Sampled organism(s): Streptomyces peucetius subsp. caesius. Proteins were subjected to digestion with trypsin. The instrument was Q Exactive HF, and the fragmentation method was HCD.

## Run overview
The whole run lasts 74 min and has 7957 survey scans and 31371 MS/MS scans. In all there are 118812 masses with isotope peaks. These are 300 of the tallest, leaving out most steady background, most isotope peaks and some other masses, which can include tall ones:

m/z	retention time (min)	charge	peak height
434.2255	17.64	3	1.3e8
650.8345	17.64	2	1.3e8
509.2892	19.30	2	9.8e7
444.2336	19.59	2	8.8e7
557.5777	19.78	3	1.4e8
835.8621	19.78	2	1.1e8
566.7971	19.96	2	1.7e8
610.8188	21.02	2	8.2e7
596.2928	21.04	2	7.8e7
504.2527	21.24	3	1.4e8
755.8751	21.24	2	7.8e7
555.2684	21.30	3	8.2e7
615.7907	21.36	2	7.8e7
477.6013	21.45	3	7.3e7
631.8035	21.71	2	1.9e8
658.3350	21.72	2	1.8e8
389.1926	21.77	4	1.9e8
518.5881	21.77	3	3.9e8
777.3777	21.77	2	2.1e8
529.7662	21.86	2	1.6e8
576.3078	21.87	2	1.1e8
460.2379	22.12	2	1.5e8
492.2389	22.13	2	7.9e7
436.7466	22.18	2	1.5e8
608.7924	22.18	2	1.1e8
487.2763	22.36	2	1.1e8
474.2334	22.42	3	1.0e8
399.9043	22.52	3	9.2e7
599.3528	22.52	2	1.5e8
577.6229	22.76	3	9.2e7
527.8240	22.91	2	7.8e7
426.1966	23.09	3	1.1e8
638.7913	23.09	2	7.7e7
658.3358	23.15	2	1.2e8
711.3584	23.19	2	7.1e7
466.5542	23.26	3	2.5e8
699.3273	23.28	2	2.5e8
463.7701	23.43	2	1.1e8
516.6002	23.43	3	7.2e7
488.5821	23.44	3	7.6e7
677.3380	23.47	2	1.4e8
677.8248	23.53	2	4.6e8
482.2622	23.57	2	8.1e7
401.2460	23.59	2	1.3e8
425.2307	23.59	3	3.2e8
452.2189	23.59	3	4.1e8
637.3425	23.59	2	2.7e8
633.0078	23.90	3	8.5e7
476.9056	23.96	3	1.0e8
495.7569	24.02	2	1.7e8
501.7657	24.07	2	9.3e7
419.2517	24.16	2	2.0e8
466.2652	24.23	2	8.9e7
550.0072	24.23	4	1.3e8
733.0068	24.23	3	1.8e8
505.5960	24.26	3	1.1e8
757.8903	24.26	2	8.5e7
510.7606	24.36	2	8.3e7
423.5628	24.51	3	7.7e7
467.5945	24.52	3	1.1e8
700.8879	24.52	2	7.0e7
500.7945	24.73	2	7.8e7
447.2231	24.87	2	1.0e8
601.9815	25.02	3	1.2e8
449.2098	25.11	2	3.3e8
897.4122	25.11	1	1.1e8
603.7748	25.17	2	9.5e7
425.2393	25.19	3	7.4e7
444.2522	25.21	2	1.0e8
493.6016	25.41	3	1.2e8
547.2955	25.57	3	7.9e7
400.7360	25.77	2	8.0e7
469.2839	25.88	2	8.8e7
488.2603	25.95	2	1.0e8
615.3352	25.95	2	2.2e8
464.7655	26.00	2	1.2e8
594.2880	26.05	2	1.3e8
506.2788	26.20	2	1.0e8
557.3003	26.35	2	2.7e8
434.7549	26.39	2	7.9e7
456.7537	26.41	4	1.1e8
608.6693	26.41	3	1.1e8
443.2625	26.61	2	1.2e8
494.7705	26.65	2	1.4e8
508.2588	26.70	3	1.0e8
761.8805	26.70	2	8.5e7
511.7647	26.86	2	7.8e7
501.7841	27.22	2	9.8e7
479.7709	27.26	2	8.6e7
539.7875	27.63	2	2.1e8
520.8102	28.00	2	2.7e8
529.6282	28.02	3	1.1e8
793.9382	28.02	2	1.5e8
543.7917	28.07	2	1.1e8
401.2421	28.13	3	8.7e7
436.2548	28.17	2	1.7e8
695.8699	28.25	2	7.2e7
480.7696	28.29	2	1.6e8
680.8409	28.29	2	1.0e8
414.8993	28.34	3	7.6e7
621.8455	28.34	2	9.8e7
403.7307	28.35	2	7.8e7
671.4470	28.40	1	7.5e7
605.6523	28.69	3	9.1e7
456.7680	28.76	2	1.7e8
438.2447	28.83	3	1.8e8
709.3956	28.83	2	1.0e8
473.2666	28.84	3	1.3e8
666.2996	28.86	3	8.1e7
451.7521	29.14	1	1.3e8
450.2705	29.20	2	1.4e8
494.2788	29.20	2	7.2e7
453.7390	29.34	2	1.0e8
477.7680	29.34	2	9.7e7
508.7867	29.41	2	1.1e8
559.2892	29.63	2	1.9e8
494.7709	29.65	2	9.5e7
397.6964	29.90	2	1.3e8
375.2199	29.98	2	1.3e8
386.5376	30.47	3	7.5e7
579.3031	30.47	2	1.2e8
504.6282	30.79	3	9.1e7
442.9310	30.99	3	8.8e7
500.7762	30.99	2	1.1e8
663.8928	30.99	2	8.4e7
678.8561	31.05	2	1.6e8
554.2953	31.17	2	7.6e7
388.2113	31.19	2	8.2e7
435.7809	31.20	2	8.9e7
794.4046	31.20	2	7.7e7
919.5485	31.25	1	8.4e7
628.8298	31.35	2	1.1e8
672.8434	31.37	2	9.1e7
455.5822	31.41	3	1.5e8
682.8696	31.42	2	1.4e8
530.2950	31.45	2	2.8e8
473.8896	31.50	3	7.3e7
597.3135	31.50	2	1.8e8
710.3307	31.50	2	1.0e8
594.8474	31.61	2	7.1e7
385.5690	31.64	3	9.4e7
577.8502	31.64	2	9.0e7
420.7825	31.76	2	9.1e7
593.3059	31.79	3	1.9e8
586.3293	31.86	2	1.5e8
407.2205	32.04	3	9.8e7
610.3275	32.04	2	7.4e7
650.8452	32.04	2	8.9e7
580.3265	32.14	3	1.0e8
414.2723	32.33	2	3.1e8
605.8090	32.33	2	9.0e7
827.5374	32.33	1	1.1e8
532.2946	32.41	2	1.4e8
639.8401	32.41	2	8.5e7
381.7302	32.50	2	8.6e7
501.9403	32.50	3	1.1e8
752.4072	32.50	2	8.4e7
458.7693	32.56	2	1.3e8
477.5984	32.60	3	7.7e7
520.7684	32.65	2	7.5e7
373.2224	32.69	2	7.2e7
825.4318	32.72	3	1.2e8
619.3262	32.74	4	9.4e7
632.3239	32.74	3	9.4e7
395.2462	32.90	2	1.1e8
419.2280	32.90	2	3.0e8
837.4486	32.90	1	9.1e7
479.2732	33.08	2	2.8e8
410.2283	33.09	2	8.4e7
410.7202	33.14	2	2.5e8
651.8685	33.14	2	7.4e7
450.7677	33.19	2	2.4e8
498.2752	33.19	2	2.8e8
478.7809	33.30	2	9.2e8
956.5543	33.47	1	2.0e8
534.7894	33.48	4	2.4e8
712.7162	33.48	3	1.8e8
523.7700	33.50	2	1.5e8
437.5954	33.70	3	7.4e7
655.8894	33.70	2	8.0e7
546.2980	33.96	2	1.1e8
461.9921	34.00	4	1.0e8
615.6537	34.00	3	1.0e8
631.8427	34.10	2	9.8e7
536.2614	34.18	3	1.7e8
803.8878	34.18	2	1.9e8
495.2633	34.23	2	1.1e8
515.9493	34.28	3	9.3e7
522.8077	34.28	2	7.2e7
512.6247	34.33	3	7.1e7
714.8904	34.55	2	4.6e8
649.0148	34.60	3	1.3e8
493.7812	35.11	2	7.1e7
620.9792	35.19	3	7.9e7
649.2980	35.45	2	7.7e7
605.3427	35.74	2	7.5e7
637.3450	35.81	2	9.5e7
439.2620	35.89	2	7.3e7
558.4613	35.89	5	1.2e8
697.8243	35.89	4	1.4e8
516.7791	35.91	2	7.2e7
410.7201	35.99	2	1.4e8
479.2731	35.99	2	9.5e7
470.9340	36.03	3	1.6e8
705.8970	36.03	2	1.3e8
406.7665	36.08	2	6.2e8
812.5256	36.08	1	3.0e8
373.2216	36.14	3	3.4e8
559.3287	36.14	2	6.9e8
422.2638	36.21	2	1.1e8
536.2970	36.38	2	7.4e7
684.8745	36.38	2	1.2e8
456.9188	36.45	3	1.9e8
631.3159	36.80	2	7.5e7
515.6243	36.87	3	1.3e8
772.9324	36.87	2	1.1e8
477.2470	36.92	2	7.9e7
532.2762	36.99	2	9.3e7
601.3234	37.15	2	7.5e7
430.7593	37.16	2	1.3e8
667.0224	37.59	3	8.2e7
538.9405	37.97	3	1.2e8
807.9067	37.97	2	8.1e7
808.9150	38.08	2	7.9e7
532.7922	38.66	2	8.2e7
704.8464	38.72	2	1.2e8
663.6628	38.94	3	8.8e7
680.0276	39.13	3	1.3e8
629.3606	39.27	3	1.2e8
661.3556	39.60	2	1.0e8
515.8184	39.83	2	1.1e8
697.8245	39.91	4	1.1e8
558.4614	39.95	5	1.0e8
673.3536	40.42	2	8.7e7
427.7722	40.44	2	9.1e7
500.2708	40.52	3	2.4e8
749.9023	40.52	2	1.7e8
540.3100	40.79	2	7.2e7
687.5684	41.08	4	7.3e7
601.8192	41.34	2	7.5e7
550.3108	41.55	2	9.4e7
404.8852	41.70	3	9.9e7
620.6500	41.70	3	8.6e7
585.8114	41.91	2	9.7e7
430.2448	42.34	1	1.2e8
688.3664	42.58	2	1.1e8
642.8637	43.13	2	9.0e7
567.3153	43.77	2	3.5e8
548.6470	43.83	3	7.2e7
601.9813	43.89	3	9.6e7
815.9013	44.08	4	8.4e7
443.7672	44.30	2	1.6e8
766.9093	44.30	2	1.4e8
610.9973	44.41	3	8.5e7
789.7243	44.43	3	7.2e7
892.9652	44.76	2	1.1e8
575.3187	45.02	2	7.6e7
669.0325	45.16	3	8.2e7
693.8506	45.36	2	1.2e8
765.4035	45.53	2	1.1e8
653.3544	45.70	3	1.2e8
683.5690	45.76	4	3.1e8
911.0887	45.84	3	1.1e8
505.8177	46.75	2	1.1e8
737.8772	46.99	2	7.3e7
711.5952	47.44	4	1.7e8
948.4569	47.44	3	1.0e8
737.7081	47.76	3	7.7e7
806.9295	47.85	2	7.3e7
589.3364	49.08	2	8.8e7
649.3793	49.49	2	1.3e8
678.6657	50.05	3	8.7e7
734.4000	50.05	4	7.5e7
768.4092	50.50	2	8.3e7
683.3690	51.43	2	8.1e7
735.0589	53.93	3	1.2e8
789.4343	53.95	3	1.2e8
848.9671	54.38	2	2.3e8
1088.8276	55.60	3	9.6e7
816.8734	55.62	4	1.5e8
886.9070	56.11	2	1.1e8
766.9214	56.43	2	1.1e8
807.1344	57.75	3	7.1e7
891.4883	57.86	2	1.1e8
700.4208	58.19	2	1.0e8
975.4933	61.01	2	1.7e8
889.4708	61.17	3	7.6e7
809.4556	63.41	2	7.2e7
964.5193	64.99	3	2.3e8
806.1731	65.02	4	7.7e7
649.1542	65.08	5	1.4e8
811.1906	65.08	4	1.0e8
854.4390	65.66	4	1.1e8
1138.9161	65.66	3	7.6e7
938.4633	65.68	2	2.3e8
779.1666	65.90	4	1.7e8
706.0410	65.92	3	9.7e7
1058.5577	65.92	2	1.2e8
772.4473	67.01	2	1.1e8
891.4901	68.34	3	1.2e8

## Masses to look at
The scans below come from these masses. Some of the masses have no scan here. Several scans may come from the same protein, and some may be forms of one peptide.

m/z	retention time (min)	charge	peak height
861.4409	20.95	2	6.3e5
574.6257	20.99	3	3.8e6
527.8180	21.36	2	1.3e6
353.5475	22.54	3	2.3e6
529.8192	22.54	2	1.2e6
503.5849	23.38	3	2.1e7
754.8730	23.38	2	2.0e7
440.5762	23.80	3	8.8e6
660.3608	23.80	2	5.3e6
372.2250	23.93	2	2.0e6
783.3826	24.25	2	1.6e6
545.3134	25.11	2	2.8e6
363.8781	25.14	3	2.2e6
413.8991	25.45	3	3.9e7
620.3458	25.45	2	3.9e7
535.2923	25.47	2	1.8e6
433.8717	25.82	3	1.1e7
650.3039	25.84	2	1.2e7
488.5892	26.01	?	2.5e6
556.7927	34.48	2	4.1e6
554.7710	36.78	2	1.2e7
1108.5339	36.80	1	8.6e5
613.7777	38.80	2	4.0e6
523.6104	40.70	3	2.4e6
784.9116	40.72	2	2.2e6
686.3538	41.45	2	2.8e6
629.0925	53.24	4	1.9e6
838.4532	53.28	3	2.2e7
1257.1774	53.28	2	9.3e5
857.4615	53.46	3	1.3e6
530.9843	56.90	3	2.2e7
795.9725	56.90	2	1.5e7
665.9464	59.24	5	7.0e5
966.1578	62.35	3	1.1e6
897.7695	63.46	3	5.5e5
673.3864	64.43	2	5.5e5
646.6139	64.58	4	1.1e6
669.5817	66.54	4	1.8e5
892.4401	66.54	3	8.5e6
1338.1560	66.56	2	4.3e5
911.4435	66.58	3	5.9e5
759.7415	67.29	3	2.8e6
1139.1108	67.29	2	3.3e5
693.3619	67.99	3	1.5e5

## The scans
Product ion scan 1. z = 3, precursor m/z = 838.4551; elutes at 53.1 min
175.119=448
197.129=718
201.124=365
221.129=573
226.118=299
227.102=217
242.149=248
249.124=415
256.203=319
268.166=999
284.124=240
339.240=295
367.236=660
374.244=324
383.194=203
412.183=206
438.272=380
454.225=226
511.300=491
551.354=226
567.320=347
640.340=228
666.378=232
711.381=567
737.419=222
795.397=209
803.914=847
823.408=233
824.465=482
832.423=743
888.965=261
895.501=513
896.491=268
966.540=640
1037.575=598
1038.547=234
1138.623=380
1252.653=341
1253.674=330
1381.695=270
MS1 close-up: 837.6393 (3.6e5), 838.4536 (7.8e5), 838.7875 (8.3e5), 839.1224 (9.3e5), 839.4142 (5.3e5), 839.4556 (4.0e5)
Peak labels: 268.166 -> int PVA; 803.914 -> y17^2; 832.423 -> y18^2; 197.129 -> int PV; 367.236 -> int PVAV; 966.540 -> y10; 1037.575 -> y11; 711.381 -> y7; 895.501 -> y9; 511.300 -> y5; 824.465 -> y8; 1138.623 -> y12; 438.272 -> int PVAVA; 567.320 -> b6; 1252.653 -> y13; 374.244 -> y4; 226.118 -> int PGA; 1381.695 -> y14; 888.965 -> y19^2; 242.149 -> int AVA; 284.124 -> int GEP; 823.408 -> y18-H2O^2; 666.378 -> b7; 640.340 -> y6; 551.354 -> int PVAVAL; 737.419 -> b8; 227.102 -> int EP; 795.397 -> y17-NH3^2; 383.194 -> int GEPV
Likeliest peptide: IGEPVAVALGPGAENTAAALAEHGAVK 99%

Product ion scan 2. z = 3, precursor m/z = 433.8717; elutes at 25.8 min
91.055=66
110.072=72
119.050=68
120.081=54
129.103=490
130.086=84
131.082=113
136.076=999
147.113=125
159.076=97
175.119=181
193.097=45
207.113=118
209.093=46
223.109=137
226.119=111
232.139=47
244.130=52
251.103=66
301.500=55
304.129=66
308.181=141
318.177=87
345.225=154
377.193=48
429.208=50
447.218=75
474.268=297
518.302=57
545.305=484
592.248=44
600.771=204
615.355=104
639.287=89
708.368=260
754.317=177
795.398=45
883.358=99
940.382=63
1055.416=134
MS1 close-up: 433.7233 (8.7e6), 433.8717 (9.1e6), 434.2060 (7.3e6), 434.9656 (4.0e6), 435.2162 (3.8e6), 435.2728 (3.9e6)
Peak labels: 136.076 -> immonium Y; 129.103 -> a2; 600.771 -> y10^2; 147.113 -> y1; 131.082 -> y2^2; 318.177 -> y3; 130.086 -> y1-NH3; 447.218 -> y4; 120.081 -> immonium F; 244.130 -> y2-NH3; 429.208 -> y4-H2O; 377.193 -> int GYR; 592.248 -> y10-NH3^2
Likeliest peptide: VGYRFDDEGNK 99%

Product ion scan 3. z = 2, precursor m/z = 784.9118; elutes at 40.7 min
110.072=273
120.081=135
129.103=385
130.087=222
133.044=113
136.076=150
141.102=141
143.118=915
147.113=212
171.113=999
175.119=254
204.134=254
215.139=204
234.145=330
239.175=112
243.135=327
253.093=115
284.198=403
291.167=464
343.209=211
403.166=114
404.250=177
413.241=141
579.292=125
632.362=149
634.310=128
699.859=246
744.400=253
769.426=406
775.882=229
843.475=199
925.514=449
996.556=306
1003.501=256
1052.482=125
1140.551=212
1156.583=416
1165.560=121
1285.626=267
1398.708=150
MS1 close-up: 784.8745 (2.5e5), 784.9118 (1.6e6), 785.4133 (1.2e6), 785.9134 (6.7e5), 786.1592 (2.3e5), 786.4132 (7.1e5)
Peak labels: no assignments
Likeliest peptide: none found

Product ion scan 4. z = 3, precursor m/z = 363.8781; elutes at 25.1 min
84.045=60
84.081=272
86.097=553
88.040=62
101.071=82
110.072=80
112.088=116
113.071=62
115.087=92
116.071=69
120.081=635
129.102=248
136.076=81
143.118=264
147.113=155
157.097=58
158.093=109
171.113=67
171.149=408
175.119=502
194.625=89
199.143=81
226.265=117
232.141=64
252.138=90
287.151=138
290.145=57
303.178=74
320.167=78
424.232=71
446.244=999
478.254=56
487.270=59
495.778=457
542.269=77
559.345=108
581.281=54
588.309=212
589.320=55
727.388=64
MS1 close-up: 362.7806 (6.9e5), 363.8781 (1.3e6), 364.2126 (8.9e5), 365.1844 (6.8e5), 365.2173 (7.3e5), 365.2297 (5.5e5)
Peak labels: 446.244 -> y8^2; 120.081 -> immonium F; 175.119 -> y1; 495.778 -> y9^2; 171.149 -> a2; 588.309 -> y6; 112.088 -> immonium R-NH3; 158.093 -> y1-NH3; 199.143 -> b2; 727.388 -> y7-NH3; 487.270 -> y9-NH3^2
Likeliest peptide: VVFRGPTGTR 99%

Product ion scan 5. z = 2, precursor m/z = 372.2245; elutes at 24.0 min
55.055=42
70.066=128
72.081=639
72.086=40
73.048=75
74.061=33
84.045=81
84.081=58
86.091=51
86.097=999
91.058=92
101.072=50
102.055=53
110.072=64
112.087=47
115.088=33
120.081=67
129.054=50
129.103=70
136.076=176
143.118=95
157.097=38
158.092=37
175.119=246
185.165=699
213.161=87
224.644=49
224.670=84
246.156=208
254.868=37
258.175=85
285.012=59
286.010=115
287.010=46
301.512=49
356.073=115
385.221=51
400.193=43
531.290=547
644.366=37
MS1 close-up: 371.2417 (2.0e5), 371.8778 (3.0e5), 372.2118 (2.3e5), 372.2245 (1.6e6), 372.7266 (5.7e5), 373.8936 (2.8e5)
Peak labels: 86.097 -> immonium L/I; 185.165 -> a2; 72.081 -> immonium V; 531.290 -> y5; 175.119 -> y1; 246.156 -> y2; 213.161 -> b2; 84.045 -> immonium E-H2O; 129.103 -> int GV-CO; 102.055 -> immonium E; 112.087 -> immonium R-NH3; 157.097 -> int GV; 158.092 -> y1-NH3
Likeliest peptide: VIGVEAR 55%; alternatively VLDAVAR 40%
Different peptides fit this precursor.

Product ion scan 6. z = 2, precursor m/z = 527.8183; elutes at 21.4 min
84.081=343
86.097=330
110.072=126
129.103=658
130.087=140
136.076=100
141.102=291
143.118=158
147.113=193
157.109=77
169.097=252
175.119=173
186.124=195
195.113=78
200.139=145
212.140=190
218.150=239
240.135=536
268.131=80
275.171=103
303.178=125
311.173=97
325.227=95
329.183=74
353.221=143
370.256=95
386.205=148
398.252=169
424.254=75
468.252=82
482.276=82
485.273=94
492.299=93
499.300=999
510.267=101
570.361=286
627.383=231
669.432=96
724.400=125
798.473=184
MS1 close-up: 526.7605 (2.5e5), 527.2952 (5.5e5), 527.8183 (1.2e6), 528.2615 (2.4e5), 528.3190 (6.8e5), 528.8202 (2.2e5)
Peak labels: 129.103 -> y1-H2O; 240.135 -> b2-NH3; 84.081 -> immonium K-NH3; 86.097 -> immonium L/I; 570.361 -> y6; 218.150 -> y2; 147.113 -> y1; 798.473 -> y8; 386.205 -> b3; 200.139 -> y2-H2O; 353.221 -> int PAAI; 130.087 -> y1-NH3; 724.400 -> b7; 669.432 -> y7; 485.273 -> b4; 492.299 -> y9^2; 424.254 -> int PAAIA
Likeliest peptide: AK[Carbamidomethyl]EVPAAIAK 50%; alternatively [Carbamidomethyl]-AKEVPAAIAK 20%
The peaks do not settle the modification site.

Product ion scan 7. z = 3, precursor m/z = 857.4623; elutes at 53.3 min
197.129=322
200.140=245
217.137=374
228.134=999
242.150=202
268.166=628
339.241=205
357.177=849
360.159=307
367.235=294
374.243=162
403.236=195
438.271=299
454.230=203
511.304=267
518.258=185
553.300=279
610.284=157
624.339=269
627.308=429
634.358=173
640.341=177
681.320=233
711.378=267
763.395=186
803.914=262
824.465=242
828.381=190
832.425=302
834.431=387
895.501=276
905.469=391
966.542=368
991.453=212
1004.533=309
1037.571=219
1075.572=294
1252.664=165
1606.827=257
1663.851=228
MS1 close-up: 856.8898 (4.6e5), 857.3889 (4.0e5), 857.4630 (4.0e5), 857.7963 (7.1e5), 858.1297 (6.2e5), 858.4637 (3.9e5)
Compared with scan 1, the neutral mass is about 57.02 Da heavier. Recurring here: that scan's y7, y8, y9, y10, y11, y13, y17^2 and y18^2. Moved by the same mass: that scan's b6 to 624.339.
Peak labels: 228.134 -> b2; 357.177 -> b3; 268.166 -> int PVA; 966.542 -> y10; 197.129 -> int PV; 832.425 -> y18^2; 438.271 -> int PVAVA; 367.235 -> int PVAV; 553.300 -> b5; 895.501 -> y9; 624.339 -> b6; 711.378 -> y7; 511.304 -> y5; 803.914 -> y17^2; 1606.827 -> y17; 200.140 -> a2; 824.465 -> y8; 1663.851 -> y18; 1037.571 -> y11; 454.230 -> b4; 242.150 -> int AVA; 640.341 -> y6; 1252.664 -> y13; 374.243 -> y4
Likeliest peptide: [Carbamidomethyl]-IGEPVAVALGPGAENTAAALAEHGAVK 75%

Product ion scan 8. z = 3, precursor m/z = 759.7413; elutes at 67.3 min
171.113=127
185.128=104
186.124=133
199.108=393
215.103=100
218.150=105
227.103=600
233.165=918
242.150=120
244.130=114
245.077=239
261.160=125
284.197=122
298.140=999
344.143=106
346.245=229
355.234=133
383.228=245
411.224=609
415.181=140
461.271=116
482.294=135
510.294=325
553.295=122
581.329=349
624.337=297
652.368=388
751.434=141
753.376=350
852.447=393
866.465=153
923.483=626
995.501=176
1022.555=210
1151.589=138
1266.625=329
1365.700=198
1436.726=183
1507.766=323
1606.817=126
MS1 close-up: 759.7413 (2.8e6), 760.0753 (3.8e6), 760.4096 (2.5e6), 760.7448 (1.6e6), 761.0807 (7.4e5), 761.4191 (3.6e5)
Peak labels: 298.140 -> int PEA; 233.165 -> a2; 923.483 -> y8; 411.224 -> int IPEA; 227.103 -> int PE; 199.108 -> int PE-CO; 852.447 -> y7; 753.376 -> y6; 581.329 -> int PEALVA; 1266.625 -> y11; 510.294 -> int PEALV; 1507.766 -> y14; 624.337 -> y5; 245.077 -> int DE; 346.245 -> y3; 1022.555 -> y9; 1365.700 -> y12; 1436.726 -> y13; 415.181 -> int AVDE; 1151.589 -> y10; 355.234 -> int ALVA; 171.113 -> int VA; 261.160 -> b2; 284.197 -> int ALV; 242.150 -> int VAA; 461.271 -> y4; 244.130 -> int DK; 344.143 -> int VDE; 218.150 -> y2; 185.128 -> int AL; 215.103 -> int VD
Likeliest peptide: FIPEALVAAVDEVAVEYDKAK 99%

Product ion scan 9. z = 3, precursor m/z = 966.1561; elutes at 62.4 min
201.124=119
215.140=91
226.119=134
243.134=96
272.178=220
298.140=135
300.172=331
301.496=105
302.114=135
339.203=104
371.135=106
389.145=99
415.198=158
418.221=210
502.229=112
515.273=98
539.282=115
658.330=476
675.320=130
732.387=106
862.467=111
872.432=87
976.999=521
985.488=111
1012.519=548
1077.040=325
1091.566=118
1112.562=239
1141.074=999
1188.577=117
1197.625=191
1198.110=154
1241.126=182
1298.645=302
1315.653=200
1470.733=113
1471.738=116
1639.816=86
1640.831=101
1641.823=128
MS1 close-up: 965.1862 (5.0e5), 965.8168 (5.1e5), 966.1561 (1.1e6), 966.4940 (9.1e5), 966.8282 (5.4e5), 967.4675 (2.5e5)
Peak labels: 1141.074 -> y22^2; 1012.519 -> y19^2; 976.999 -> y18^2; 658.330 -> y11^2; 300.172 -> b2; 1077.040 -> y20^2; 1298.645 -> y25^2; 1112.562 -> y21^2; 272.178 -> a2; 418.221 -> y3; 1315.653 -> y11; 1197.625 -> y23^2; 1241.126 -> y24^2; 415.198 -> b3; 298.140 -> int EAP; 302.114 -> int WD; 675.320 -> y6; 201.124 -> int SL; 502.229 -> b4; 371.135 -> int WDS-H2O; 339.203 -> int APLG; 389.145 -> int WDS
Likeliest peptide: LWDSLGAEAPLGALADQRVQEAGEWGR at M+1 90%

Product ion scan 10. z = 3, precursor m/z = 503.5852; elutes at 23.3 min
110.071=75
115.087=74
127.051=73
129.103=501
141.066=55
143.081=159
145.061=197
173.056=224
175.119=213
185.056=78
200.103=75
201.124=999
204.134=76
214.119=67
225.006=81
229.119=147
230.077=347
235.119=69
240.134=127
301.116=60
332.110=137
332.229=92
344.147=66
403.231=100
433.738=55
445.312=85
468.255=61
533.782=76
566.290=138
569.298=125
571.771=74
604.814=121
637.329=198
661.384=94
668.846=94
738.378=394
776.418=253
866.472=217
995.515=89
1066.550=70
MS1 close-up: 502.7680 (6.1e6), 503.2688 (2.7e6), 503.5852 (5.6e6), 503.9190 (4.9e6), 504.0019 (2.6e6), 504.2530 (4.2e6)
Peak labels: 201.124 -> int VE-CO; 738.378 -> y6; 230.077 -> b3; 173.056 -> b2; 866.472 -> y7; 175.119 -> y1; 637.329 -> y5; 145.061 -> a2; 143.081 -> int AA; 229.119 -> int VE; 566.290 -> y4; 569.298 -> y10^2; 604.814 -> y11^2; 403.231 -> y3; 668.846 -> y13^2; 995.515 -> y8; 533.782 -> y9^2; 200.103 -> int GAA; 115.087 -> int AA-CO; 1066.550 -> y9; 214.119 -> int AAA; 301.116 -> b4; 433.738 -> y7^2
Likeliest peptide: DGGAAAAEKTAYVER 99%

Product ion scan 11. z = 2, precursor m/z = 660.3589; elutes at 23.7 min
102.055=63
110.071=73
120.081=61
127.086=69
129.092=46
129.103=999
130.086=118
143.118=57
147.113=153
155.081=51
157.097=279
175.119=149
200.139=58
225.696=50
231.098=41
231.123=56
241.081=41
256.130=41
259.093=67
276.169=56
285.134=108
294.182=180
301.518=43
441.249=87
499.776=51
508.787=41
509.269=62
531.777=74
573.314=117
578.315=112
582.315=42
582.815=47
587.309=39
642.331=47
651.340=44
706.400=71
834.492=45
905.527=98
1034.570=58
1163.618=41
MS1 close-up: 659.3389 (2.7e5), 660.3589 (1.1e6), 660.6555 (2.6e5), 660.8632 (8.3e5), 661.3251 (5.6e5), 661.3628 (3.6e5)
Peak labels: 129.103 -> a2; 157.097 -> b2; 294.182 -> y2; 147.113 -> y1; 130.086 -> y1-NH3; 573.314 -> y9-H2O^2; 578.315 -> y4; 285.134 -> int HF; 905.527 -> y7; 441.249 -> y3; 110.071 -> immonium H; 706.400 -> y5; 259.093 -> int EE; 102.055 -> immonium E; 120.081 -> immonium F; 1034.570 -> y8; 200.139 -> int AK; 276.169 -> y2-H2O; 582.815 -> y9^2 13C; 834.492 -> y6; 582.315 -> y9^2; 508.787 -> y8-H2O^2; 231.098 -> int EE-CO; 241.081 -> int EE-H2O; 1163.618 -> y9; 587.309 -> b10^2
Likeliest peptide: GVEEAKKHFFK 99%

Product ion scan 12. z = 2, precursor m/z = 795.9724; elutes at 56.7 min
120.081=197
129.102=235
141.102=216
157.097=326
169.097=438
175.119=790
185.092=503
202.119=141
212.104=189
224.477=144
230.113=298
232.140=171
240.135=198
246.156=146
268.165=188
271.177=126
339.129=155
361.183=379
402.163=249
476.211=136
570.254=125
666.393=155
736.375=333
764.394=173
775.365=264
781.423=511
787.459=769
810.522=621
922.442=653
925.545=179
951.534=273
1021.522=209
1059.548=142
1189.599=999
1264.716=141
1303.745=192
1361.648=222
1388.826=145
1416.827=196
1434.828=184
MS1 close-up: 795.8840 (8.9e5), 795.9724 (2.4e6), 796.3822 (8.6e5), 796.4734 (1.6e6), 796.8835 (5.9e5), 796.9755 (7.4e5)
Peak labels: 175.119 -> y1; 787.459 -> precursor-NH3^2; 810.522 -> y8; 781.423 -> b7; 951.534 -> b9; 240.135 -> int APA; 1416.827 -> b14; 1303.745 -> b13; 268.165 -> int GLP; 1434.828 -> y14; 925.545 -> y9; 764.394 -> b7-NH3; 666.393 -> b6; 1388.826 -> a14; 1264.716 -> y12; 271.177 -> y2-NH3
Likeliest peptide: RGLPLEDVAPAALLR 99%

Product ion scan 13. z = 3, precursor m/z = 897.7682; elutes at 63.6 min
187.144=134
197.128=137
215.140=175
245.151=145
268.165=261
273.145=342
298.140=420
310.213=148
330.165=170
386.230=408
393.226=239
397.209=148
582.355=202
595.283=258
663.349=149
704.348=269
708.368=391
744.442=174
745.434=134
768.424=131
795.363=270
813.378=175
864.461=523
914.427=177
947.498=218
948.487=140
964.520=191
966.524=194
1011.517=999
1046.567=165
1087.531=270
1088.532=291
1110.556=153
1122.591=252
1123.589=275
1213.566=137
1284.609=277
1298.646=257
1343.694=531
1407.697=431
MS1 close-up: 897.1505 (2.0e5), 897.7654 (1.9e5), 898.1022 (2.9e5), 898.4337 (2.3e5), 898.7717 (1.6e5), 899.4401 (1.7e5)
Peak labels: 1343.694 -> y13-CH4SO; 864.461 -> y8; 1407.697 -> y13; 298.140 -> y5^2; 708.368 -> y6; 1284.609 -> b13; 795.363 -> b8-H2O; 704.348 -> y13^2; 595.283 -> y5; 393.226 -> y3; 947.498 -> y9-CH4SO; 914.427 -> b9; 813.378 -> b8; 330.165 -> int TID; 1046.567 -> y10-CH4SO; 1110.556 -> y10; 397.209 -> int PAEV; 1213.566 -> b12
Likeliest peptide: AEHTSSSITIDAAPAEVM[Oxidation]GVISDFAR 90%
Probable co-eluting peptide: RNPQGGSGSFVPAVVIGTGYGAAVSALR/3 at m/z 896.81, with 744.442 -> y8; 964.520 -> y10; 1087.531 -> b11; 1122.591 -> y12

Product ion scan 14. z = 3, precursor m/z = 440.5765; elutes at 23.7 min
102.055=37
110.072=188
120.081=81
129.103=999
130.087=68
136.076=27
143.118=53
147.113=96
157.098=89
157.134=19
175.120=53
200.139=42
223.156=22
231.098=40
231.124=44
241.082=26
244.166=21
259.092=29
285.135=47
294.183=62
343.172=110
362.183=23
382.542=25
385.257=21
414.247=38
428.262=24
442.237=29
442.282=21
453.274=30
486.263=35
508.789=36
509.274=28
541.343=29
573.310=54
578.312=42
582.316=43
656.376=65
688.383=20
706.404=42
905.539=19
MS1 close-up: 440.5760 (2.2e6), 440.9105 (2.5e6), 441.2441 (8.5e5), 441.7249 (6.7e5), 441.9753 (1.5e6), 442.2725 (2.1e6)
Same neutral mass as scan 11, at another charge and at about the same time. Shared peaks include scan 11's b2, y1, y2, y4, y5, y7 and y9^2.
Peak labels: 129.103 -> a2; 110.072 -> immonium H; 147.113 -> y1; 157.098 -> b2; 120.081 -> immonium F; 130.087 -> y1-NH3; 294.183 -> y2; 573.310 -> y9-H2O^2; 285.135 -> int HF; 582.316 -> y9^2; 200.139 -> int AK; 706.404 -> y5; 578.312 -> y4; 231.098 -> int EE-CO; 102.055 -> immonium E; 508.789 -> y8-H2O^2; 453.274 -> y7^2; 259.092 -> int EE; 241.082 -> int EE-H2O; 905.539 -> y7
Likeliest peptide: GVEEAKKHFFK 99%

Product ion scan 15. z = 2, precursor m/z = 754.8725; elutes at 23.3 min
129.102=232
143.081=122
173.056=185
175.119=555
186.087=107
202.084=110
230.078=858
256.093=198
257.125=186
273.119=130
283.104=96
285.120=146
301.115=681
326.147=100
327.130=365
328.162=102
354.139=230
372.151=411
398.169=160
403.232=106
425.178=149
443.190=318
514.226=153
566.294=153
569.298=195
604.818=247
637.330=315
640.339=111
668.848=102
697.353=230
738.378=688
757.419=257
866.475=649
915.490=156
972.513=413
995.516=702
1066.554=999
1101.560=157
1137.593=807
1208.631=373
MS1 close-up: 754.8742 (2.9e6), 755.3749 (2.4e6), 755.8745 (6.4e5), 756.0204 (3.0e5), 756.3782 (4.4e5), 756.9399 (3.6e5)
The same neutral mass as scan 10, at another charge and at about the same time. Recurring here: scan 10's y5, y6, y7, y8, y9, y10^2, y11^2 and y13^2.
Peak labels: 1066.554 -> y9; 230.078 -> b3; 1137.593 -> y10; 995.516 -> y8; 738.378 -> y6; 301.115 -> b4; 866.475 -> y7; 175.119 -> y1; 372.151 -> b5; 1208.631 -> y11; 443.190 -> b6; 637.330 -> y5; 604.818 -> y11^2; 697.353 -> y14^2; 354.139 -> b5-H2O; 569.298 -> y10^2; 257.125 -> int GGAA; 173.056 -> b2; 514.226 -> b7; 566.294 -> y4; 425.178 -> b6-H2O; 273.119 -> a4; 143.081 -> int AA; 640.339 -> y12^2; 202.084 -> a3; 186.087 -> int GGA; 403.232 -> y3; 668.848 -> y13^2; 283.104 -> b4-H2O
Likeliest peptide: DGGAAAAEKTAYVER 99%

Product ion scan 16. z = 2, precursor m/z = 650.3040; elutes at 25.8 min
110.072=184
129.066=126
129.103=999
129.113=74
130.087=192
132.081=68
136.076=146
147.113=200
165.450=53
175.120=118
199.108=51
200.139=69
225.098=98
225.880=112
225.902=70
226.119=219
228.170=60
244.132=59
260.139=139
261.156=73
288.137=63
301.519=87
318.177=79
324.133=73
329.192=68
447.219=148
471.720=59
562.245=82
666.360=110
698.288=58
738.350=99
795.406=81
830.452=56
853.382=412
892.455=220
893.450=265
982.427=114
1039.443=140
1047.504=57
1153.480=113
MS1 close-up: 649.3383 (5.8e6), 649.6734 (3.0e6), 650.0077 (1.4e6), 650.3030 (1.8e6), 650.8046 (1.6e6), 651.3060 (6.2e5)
The same neutral mass as scan 2, at another charge and at about the same time. Shared peaks include that scan's y1, y3 and y4.
Peak labels: 129.103 -> a2; 853.382 -> b7; 147.113 -> y1; 130.087 -> y1-NH3; 447.219 -> y4; 136.076 -> immonium Y; 1039.443 -> b9; 982.427 -> b8; 1153.480 -> b10; 738.350 -> b6; 562.245 -> y5; 318.177 -> y3; 129.113 -> immonium R; 261.156 -> y2; 244.132 -> y2-NH3
Likeliest peptide: VGYRFDDEGNK 99%

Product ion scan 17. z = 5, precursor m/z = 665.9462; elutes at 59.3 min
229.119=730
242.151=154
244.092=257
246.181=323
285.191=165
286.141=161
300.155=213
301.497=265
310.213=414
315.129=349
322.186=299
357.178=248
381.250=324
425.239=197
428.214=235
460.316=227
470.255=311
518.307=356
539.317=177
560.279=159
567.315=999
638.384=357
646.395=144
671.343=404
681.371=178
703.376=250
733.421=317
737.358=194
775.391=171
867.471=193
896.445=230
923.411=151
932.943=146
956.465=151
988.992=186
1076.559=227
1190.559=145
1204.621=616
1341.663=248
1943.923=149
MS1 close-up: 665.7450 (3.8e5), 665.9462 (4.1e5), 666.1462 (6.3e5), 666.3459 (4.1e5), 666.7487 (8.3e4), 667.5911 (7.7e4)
Peak labels: 1204.621 -> y11; 671.343 -> y12^2; 315.129 -> int DAGA; 246.181 -> y2; 733.421 -> y6; 244.092 -> int DAG; 1341.663 -> y12; 357.178 -> int LDAG; 896.445 -> y15^2; 1076.559 -> y9; 460.316 -> y4; 300.155 -> int LDA; 242.151 -> int GAI; 646.395 -> y5
Likeliest peptide: LVLDAGAIKDDHTLAYTWHGADEVSWTLVK at M+1 90%

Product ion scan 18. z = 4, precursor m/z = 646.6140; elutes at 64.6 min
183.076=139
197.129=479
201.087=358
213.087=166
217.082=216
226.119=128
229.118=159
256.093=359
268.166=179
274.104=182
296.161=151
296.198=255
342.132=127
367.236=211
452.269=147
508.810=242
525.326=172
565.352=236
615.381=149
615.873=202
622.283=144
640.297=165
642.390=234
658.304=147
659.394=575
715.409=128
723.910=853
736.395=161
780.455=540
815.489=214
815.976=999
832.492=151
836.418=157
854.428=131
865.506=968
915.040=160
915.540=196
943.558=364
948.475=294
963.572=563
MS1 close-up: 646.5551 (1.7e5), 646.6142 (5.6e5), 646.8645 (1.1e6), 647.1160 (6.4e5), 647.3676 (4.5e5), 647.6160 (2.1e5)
Peak labels: 815.976 -> y15^2; 865.506 -> y16^2; 723.910 -> y13^2; 659.394 -> y12^2; 963.572 -> y18^2; 780.455 -> y14^2; 197.129 -> int PV; 256.093 -> int DTG-H2O; 201.087 -> b2; 296.198 -> int PVV; 508.810 -> y9^2; 565.352 -> y10^2; 217.082 -> int DT; 367.236 -> int APVV; 615.873 -> y11^2; 915.540 -> y17^2 13C; 274.104 -> int DTG; 268.166 -> int APV; 525.326 -> y4; 640.297 -> b7-H2O; 915.040 -> y17^2; 229.118 -> int LD; 836.418 -> b9-H2O; 296.161 -> b3-H2O; 832.492 -> y7; 658.304 -> b7; 452.269 -> y8^2; 183.076 -> b2-H2O; 854.428 -> b9; 715.409 -> y13-NH3^2; 226.119 -> int GAP
Likeliest peptide: EALDTGAPVVALESTIIAHGLPRPR 99%

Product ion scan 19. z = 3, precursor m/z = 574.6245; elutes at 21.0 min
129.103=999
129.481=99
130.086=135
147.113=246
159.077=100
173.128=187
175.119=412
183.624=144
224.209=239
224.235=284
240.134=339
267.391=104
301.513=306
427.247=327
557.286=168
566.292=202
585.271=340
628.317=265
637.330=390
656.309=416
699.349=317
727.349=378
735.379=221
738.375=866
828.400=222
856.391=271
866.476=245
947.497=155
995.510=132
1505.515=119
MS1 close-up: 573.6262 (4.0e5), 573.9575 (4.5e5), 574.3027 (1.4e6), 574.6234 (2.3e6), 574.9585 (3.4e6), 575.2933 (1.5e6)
Against scan 10, the neutral mass is about 213.12 Da heavier. Recurring here: that scan's y1, y4, y5, y6, y7 and y8.
Peak labels: 738.375 -> y6; 656.309 -> b8; 175.119 -> y1; 637.330 -> y5; 727.349 -> b9; 585.271 -> b7; 699.349 -> a9; 856.391 -> b10; 628.317 -> a8; 866.476 -> y7; 828.400 -> a10; 566.292 -> y4; 995.510 -> y8
Likeliest peptide: GRDGGAAAAEKTAYVER 99%

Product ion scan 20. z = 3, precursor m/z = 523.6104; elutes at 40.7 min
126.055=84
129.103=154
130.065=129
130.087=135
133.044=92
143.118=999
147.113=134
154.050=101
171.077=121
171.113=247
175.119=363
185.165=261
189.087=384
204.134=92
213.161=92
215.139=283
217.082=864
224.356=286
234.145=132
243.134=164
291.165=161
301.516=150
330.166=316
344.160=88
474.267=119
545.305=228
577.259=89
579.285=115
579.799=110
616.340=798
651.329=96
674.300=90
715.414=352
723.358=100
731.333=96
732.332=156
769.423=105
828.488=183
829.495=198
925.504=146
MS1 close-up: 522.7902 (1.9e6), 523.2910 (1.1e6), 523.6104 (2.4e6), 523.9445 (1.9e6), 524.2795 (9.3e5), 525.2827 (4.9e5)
Peak labels: 143.118 -> a2; 171.113 -> b2; 129.103 -> y1-H2O; 925.504 -> y8; 130.087 -> y1-NH3; 147.113 -> y1; 234.145 -> y2; 769.423 -> y6; 133.044 -> immonium C(cam)
Likeliest peptide: AVLEC[Carbamidomethyl]AGVH[Carbamidomethyl]DILSK 30%; alternatively AVLEC[Carbamidomethyl]AGVHD[Carbamidomethyl]ILSK 5%
The peaks do not settle the modification site.

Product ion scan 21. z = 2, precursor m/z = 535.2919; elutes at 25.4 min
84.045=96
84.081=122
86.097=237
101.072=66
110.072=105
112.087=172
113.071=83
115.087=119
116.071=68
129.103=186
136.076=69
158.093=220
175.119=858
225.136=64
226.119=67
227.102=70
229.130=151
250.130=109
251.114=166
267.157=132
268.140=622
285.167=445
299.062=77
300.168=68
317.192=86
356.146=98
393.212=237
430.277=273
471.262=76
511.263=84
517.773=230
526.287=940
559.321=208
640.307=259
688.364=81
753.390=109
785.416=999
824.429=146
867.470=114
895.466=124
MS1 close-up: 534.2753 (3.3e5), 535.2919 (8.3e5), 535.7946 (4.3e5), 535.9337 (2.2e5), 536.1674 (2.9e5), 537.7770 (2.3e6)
Peak labels: 785.416 -> y7; 526.287 -> precursor-H2O^2; 175.119 -> y1; 268.140 -> b2-NH3; 285.167 -> b2; 430.277 -> y4; 640.307 -> b5; 393.212 -> y7^2; 86.097 -> immonium L/I; 158.093 -> y1-NH3; 559.321 -> y5; 112.087 -> immonium R-NH3; 229.130 -> y2-NH3; 824.429 -> b7; 267.157 -> b2-H2O; 895.466 -> b8; 867.470 -> a8; 753.390 -> b6; 356.146 -> int PEE; 84.045 -> immonium E-H2O; 317.192 -> y3; 511.263 -> b4; 688.364 -> y6; 471.262 -> y8^2; 227.102 -> int PE; 300.168 -> y3-NH3; 101.072 -> a1
Likeliest peptide: QRPEEIAAR 99%

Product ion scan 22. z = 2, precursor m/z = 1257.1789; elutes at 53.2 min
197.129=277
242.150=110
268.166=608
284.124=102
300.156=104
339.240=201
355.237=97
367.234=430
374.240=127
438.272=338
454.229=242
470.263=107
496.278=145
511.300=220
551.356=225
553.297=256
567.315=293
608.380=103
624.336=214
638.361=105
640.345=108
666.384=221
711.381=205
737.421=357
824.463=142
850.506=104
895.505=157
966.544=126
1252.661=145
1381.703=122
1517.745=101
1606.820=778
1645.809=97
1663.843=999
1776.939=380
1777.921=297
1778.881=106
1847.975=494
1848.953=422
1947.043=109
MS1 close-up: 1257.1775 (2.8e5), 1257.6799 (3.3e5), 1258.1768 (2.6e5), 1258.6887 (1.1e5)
The same neutral mass as scan 1, at another charge and at about the same time. The peaks in common include that scan's y5, y6, y7, y8, y9, y10, y13 and y14.
Peak labels: 1663.843 -> y18; 1606.820 -> y17; 268.166 -> int PVA; 1847.975 -> y20; 367.234 -> int PVAV; 1776.939 -> y19; 737.421 -> b8; 438.272 -> int PVAVA; 567.315 -> b6; 197.129 -> int PV; 551.356 -> int PVAVAL; 666.384 -> b7; 511.300 -> y5; 711.381 -> y7; 895.505 -> y9; 496.278 -> b5; 1252.661 -> y13; 824.463 -> y8; 374.240 -> y4; 966.544 -> y10; 1381.703 -> y14; 242.150 -> int AVA; 1947.043 -> y21; 640.345 -> y6; 300.156 -> b3; 850.506 -> b9; 284.124 -> int GEP; 355.237 -> int AVAL
Likeliest peptide: IGEPVAVALGPGAENTAAALAEHGAVK 99%

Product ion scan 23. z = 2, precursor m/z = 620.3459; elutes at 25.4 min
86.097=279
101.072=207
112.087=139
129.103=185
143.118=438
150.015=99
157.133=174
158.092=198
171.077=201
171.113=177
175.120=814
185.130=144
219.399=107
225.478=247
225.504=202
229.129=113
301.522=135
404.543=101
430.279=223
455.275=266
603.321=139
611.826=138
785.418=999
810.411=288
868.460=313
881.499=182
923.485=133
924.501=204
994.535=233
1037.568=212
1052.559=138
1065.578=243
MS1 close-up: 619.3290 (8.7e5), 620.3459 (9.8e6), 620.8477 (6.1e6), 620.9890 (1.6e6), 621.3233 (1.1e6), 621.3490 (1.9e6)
Relative to scan 21, the neutral mass is about 170.11 Da heavier. The two peak together, so the shorter may have broken off the longer in the ion source. Recurring here: that scan's y1, y4 and y7. Shifted by that mass: scan 21's b2 to 455.275 (b4 here), b5 to 810.411 (b7 here), b7 to 994.535 (b9 here), b8 to 1065.578 (b10 here).
Peak labels: 785.418 -> y7; 175.120 -> y1; 143.118 -> a2; 810.411 -> b7; 86.097 -> immonium L/I; 455.275 -> b4; 1065.578 -> b10; 994.535 -> b9; 430.279 -> y4; 101.072 -> immonium Q; 924.501 -> y8-NH3; 158.092 -> y1-NH3; 171.113 -> b2; 157.133 -> int IA-CO; 185.130 -> int IA; 112.087 -> immonium R-NH3; 611.826 -> precursor-NH3^2; 1052.559 -> y9-NH3; 229.129 -> y2-NH3
Likeliest peptide: GLQRPEEIAAR 99%

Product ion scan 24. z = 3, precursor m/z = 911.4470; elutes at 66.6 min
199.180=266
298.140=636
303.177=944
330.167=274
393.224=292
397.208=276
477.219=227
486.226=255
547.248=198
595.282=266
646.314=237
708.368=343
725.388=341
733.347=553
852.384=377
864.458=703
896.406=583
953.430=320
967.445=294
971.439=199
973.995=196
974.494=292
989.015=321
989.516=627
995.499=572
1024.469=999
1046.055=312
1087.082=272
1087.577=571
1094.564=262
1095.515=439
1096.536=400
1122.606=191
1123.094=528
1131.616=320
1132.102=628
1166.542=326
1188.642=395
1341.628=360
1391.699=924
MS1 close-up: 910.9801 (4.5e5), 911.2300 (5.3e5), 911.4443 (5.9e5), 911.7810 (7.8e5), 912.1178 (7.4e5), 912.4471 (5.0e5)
Peak labels: 1391.699 -> y13; 864.458 -> y8; 298.140 -> int PAE; 995.499 -> y9; 852.384 -> b8-H2O; 1341.628 -> b13; 708.368 -> y6; 953.430 -> b9-H2O; 393.224 -> y3; 397.208 -> int PAEV; 330.167 -> int TID; 595.282 -> y5; 1094.564 -> y10; 486.226 -> b9^2; 477.219 -> b9-H2O^2; 971.439 -> b9
Likeliest peptide: [Carbamidomethyl]-AEHTSSSITIDAAPAEVMGVISDFAR 25%; alternatively AEH[Carbamidomethyl]TSSSITIDAAPAEVMGVISDFAR 10%
The peaks do not settle the modification site.

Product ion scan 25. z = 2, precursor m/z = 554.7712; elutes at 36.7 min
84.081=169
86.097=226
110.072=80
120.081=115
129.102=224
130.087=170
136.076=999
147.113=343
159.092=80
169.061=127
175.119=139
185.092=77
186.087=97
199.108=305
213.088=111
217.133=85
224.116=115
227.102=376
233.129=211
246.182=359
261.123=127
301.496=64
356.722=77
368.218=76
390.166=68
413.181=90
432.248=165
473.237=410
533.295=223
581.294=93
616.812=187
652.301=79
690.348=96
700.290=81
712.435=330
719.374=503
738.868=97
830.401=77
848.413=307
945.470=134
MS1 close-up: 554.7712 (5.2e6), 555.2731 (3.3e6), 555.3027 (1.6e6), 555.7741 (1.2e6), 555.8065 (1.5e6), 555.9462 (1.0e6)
Peak labels: 136.076 -> immonium Y; 719.374 -> y6; 473.237 -> y8^2; 227.102 -> int PE; 246.182 -> y2; 147.113 -> y1; 848.413 -> y7; 199.108 -> int PE-CO; 129.102 -> y1-H2O; 533.295 -> y5; 233.129 -> a2; 130.087 -> y1-NH3; 84.081 -> immonium K-NH3; 432.248 -> y4; 945.470 -> y8; 261.123 -> b2; 413.181 -> int PEW; 700.290 -> int PEWTGE; 159.092 -> immonium W; 830.401 -> y7-H2O; 390.166 -> b3
Likeliest peptide: YPEWTGEVK 99%

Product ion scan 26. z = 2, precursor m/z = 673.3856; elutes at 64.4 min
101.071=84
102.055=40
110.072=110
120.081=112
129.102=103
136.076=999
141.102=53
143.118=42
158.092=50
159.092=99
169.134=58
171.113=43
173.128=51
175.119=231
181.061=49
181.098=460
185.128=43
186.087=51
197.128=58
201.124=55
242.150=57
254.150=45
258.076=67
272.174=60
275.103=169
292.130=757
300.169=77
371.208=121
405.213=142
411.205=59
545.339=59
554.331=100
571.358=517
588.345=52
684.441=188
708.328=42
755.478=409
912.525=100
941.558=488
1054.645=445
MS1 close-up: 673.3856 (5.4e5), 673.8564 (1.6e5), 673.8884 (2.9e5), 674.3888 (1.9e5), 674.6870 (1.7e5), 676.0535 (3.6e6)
Peak labels: 136.076 -> immonium Y; 292.130 -> b2; 571.358 -> y5; 941.558 -> y8; 1054.645 -> y9; 755.478 -> y7; 175.119 -> y1; 684.441 -> y6; 275.103 -> b2-NH3; 405.213 -> b3; 371.208 -> int LWA; 554.331 -> y5-NH3; 159.092 -> immonium W; 101.071 -> immonium Q; 300.169 -> int LW; 272.174 -> int LW-CO; 197.128 -> int PV; 169.134 -> int PV-CO; 242.150 -> int QL; 201.124 -> int SL; 173.128 -> int SL-CO; 158.092 -> y1-NH3; 185.128 -> int AI
Likeliest peptide: YQLWAIPVSLR 99%

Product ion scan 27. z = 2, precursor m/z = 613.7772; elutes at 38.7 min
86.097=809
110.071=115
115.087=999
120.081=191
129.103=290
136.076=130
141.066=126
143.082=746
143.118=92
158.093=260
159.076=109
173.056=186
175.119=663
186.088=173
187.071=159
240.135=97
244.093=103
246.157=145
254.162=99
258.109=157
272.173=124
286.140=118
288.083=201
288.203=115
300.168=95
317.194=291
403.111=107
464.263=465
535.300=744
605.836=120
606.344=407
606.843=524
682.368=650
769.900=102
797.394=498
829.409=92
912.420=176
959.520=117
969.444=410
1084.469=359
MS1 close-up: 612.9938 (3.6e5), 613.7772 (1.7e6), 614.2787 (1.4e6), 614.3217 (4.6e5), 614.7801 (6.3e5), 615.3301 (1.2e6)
Peak labels: 115.087 -> a2; 143.082 -> b2; 535.300 -> y5; 175.119 -> y1; 682.368 -> y6; 797.394 -> y7; 464.263 -> y4; 969.444 -> y9; 1084.469 -> y10; 317.194 -> y3; 158.093 -> y1-NH3; 288.083 -> int DGD; 120.081 -> immonium F; 173.056 -> int DG; 912.420 -> y8; 187.071 -> int AD; 258.109 -> b3; 246.157 -> y2; 159.076 -> int AD-CO; 403.111 -> int DGDD; 244.093 -> int ADG; 300.168 -> y3-NH3
Likeliest peptide: AADGDDFAFAAR 99%

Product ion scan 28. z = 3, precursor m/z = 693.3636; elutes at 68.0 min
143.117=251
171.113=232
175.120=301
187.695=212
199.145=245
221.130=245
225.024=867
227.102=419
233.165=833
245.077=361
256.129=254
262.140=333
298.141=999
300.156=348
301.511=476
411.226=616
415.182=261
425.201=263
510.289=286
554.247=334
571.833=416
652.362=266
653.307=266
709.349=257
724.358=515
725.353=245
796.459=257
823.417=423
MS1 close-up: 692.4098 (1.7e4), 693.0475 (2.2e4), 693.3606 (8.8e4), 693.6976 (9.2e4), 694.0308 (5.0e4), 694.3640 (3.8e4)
Relative to scan 8, the neutral mass is about 199.13 Da lighter. Moved by the same mass: that scan's y4 to 262.140 (y2 here), y5 to 425.201 (y3 here), y6 to 554.247 (y4 here), y7 to 653.307 (y5 here), y8 to 724.358 (y6 here).
Peak labels: 298.141 -> int PEA; 233.165 -> a2; 411.226 -> int IPEA; 724.358 -> y6; 823.417 -> y7; 300.156 -> int EVA; 554.247 -> y4; 262.140 -> y2; 510.289 -> int PEALV; 653.307 -> y5; 425.201 -> y3; 415.182 -> int AVDE
Likeliest peptide: FIPEALVAAVDEVAVEYDK 90%

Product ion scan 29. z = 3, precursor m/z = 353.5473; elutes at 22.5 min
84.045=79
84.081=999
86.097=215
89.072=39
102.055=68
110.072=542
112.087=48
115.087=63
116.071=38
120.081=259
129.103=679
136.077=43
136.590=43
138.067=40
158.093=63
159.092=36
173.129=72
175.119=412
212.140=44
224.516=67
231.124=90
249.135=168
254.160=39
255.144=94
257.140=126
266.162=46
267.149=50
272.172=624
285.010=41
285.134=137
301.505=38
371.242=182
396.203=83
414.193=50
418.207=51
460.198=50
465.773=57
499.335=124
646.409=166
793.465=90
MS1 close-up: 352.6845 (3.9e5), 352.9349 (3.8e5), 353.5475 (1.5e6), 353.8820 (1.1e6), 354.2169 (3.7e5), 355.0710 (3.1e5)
Peak labels: 84.081 -> immonium K-NH3; 272.172 -> y2; 110.072 -> immonium H; 175.119 -> y1; 120.081 -> immonium F; 371.242 -> y3; 249.135 -> b2-NH3; 646.409 -> y5; 285.134 -> int HF; 257.140 -> int HF-CO; 499.335 -> y4; 255.144 -> y2-NH3; 793.465 -> y6; 396.203 -> b3-NH3; 158.093 -> y1-NH3; 465.773 -> y7^2; 112.087 -> immonium R-NH3; 266.162 -> b2; 136.590 -> y2^2; 254.160 -> y2-H2O
Likeliest peptide: KHFFKVPR 99%

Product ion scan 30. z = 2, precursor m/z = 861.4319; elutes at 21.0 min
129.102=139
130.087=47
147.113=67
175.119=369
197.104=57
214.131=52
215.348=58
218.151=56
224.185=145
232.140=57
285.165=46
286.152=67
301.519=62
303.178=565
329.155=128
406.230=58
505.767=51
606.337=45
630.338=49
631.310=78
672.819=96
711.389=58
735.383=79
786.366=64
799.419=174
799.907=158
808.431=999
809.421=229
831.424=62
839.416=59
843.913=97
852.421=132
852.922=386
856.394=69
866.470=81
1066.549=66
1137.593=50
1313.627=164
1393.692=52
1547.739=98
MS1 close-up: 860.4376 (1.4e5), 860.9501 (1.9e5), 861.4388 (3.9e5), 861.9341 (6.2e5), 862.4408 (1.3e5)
The same neutral mass as scan 19, in a different charge state and at about the same time. The peaks in common include scan 19's b10, y1 and y7.
Peak labels: 852.922 -> precursor-NH3^2; 175.119 -> y1; 852.421 -> precursor-H2O^2; 329.155 -> b3; 1547.739 -> b16; 866.470 -> y7; 856.394 -> b10; 286.152 -> y2-H2O; 1066.549 -> y9; 197.104 -> b2-NH3; 1393.692 -> y14; 214.131 -> b2; 1137.593 -> y10
Likeliest peptide: GRDGGAAAAEKTAYVER 90%

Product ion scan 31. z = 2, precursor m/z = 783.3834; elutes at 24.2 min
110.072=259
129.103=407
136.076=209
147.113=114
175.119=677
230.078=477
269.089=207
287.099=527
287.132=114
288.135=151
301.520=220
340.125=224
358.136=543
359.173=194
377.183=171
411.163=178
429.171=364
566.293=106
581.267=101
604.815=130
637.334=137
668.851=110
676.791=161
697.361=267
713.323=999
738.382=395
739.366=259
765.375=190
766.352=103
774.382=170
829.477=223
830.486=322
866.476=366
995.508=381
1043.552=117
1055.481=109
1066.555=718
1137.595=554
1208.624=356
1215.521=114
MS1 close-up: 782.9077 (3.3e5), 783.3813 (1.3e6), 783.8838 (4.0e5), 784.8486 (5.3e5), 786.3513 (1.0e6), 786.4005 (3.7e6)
Relative to scan 10, this peptide measures about 57.02 Da heavier. Shared peaks include scan 10's y4, y5, y6, y7, y8, y9, y11^2 and y13^2. Moved by the same mass: that scan's b2 to 230.078, b3 to 287.099, b4 to 358.136.
Peak labels: 1066.555 -> y9; 175.119 -> y1; 1137.595 -> y10; 358.136 -> b4; 287.099 -> b3; 230.078 -> b2; 738.382 -> y6; 995.508 -> y8; 866.476 -> y7; 429.171 -> b5; 1208.624 -> y11; 697.361 -> y14^2; 340.125 -> b4-H2O; 136.076 -> immonium Y; 269.089 -> b3-H2O; 411.163 -> b5-H2O; 774.382 -> precursor-H2O^2; 637.334 -> y5; 604.815 -> y11^2; 287.132 -> y2-NH3; 668.851 -> y13^2; 566.293 -> y4
Likeliest peptide: [Carbamidomethyl]-DGGAAAAEKTAYVER 70%; alternatively D[Carbamidomethyl]GGAAAAEKTAYVER 20%
The peaks do not settle the modification site.

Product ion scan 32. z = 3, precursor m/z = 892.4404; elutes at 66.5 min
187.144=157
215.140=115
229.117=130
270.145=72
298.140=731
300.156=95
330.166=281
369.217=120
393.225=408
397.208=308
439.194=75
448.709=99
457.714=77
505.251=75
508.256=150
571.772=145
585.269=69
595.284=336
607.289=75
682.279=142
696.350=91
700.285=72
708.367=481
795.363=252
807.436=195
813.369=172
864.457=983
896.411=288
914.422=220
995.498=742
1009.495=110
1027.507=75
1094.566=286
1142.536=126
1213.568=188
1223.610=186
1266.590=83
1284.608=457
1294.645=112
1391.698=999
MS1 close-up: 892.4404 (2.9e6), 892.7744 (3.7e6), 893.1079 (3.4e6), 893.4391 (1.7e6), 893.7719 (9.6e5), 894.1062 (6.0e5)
Against scan 13, the neutral mass is about 15.98 Da lighter. Recurring here: that scan's b8, b9, b12, b13, y3, y5, y6 and y8. Moved by the same mass, divided by the ion's charge: scan 13's y10 to 1094.566, y13 to 1391.698, y13^2 to 696.350.
Peak labels: 1391.698 -> y13; 864.457 -> y8; 995.498 -> y9; 298.140 -> int PAE; 708.367 -> y6; 1284.608 -> b13; 393.225 -> y3; 595.284 -> y5; 397.208 -> int PAEV; 896.411 -> b9-H2O; 1094.566 -> y10; 330.166 -> int TID; 795.363 -> b8-H2O; 914.422 -> b9; 807.436 -> y7; 1213.568 -> b12; 1223.610 -> y11; 813.369 -> b8; 187.144 -> int IT-CO; 508.256 -> y4; 571.772 -> b11^2; 682.279 -> b7-H2O; 229.117 -> int ID; 1142.536 -> b11; 215.140 -> int IT; 1294.645 -> y12; 1009.495 -> b10-H2O; 448.709 -> b9-H2O^2; 300.156 -> int IDA; 696.350 -> y13^2; 1266.590 -> b13-H2O; 457.714 -> b9^2; 1027.507 -> b10; 439.194 -> b4; 607.289 -> b12^2; 505.251 -> b10-H2O^2; 700.285 -> b7; 585.269 -> int PAEVMG
Likeliest peptide: AEHTSSSITIDAAPAEVMGVISDFAR 99%

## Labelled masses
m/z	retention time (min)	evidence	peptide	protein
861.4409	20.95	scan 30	GRDGGAAAAEKTAYVER	rpsE
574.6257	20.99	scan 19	GRDGGAAAAEKTAYVER	rpsE
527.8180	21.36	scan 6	AK[Carbamidomethyl]EVPAAIAK (uncertain)	rpsE, if the peptide is right
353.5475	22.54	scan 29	KHFFKVPR	rpsE
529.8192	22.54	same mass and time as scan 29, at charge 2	KHFFKVPR	rpsE
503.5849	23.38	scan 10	DGGAAAAEKTAYVER	rpsE
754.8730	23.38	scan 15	DGGAAAAEKTAYVER	rpsE
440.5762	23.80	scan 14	GVEEAKKHFFK	rpsE
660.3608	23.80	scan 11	GVEEAKKHFFK	rpsE
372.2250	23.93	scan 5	VIGVEAR (uncertain)	trpB, if the peptide is right
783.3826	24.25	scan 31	[Carbamidomethyl]-DGGAAAAEKTAYVER (site uncertain)	rpsE
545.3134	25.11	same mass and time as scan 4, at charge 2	VVFRGPTGTR	-
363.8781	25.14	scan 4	VVFRGPTGTR	-
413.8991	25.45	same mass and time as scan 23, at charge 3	GLQRPEEIAAR	rpsE
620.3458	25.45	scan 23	GLQRPEEIAAR	rpsE
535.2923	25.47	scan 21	QRPEEIAAR	rpsE
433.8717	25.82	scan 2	VGYRFDDEGNK	-
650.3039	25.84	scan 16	VGYRFDDEGNK	-
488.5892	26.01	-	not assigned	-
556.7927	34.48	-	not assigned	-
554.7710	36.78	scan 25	YPEWTGEVK	SRPBCC family protein (A0ABY6I746)
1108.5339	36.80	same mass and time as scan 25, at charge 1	YPEWTGEVK	SRPBCC family protein (A0ABY6I746)
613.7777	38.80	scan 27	AADGDDFAFAAR	-
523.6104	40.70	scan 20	AVLEC[Carbamidomethyl]AGVH[Carbamidomethyl]DILSK (only a guess)	rpsE, if the peptide is right
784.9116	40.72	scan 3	not assigned	-
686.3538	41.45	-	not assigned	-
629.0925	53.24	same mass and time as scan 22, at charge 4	IGEPVAVALGPGAENTAAALAEHGAVK	-
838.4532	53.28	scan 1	IGEPVAVALGPGAENTAAALAEHGAVK	-
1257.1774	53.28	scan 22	IGEPVAVALGPGAENTAAALAEHGAVK	-
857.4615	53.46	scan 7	[Carbamidomethyl]-IGEPVAVALGPGAENTAAALAEHGAVK (uncertain)	-
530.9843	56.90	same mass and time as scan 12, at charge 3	RGLPLEDVAPAALLR	rpsE
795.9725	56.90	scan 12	RGLPLEDVAPAALLR	rpsE
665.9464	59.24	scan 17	LVLDAGAIKDDHTLAYTWHGADEVSWTLVK at M+1	SRPBCC family protein (A0ABY6I746)
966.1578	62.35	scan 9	LWDSLGAEAPLGALADQRVQEAGEWGR at M+1	-
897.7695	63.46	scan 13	AEHTSSSITIDAAPAEVM[Oxidation]GVISDFAR	SRPBCC family protein (A0ABY6I746)
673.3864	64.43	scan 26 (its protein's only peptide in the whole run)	YQLWAIPVSLR	PH domain-containing protein (A0ABY6IAK9) (rests on one peptide)
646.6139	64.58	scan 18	EALDTGAPVVALESTIIAHGLPRPR	-
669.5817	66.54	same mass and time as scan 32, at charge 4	AEHTSSSITIDAAPAEVMGVISDFAR	SRPBCC family protein (A0ABY6I746)
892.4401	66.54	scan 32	AEHTSSSITIDAAPAEVMGVISDFAR	SRPBCC family protein (A0ABY6I746)
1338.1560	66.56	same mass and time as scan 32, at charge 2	AEHTSSSITIDAAPAEVMGVISDFAR	SRPBCC family protein (A0ABY6I746)
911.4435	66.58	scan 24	[Carbamidomethyl]-AEHTSSSITIDAAPAEVMGVISDFAR (only a guess)	SRPBCC family protein (A0ABY6I746), if the peptide is right
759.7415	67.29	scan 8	FIPEALVAAVDEVAVEYDKAK	trpB
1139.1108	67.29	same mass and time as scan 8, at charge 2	FIPEALVAAVDEVAVEYDKAK	trpB
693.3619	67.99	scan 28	FIPEALVAAVDEVAVEYDK	trpB

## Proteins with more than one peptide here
- Scans 8 and 28: 2 peptides of Tryptophan synthase beta chain (trpB, A0ABY6I3M5). These scans cover residues 28-48 of its 430 residues. Scan 5 may belong here too.
- Scans 10, 11, 12, 14, 15, 19, 21, 23, 29, 30 and 31: 7 peptides of Small ribosomal subunit protein uS5 (rpsE, A0ABY6IA55). These scans cover residues 21-37, 86-99 and 169-194 of its 201 residues. Scans 6 and 20 may belong here too.
- Scans 13, 17, 25 and 32: 3 peptides of SRPBCC family protein (OGH68_09335, A0ABY6I746). These scans cover residues 2-36 and 54-83 of its 149 residues. Scan 24 may belong here too.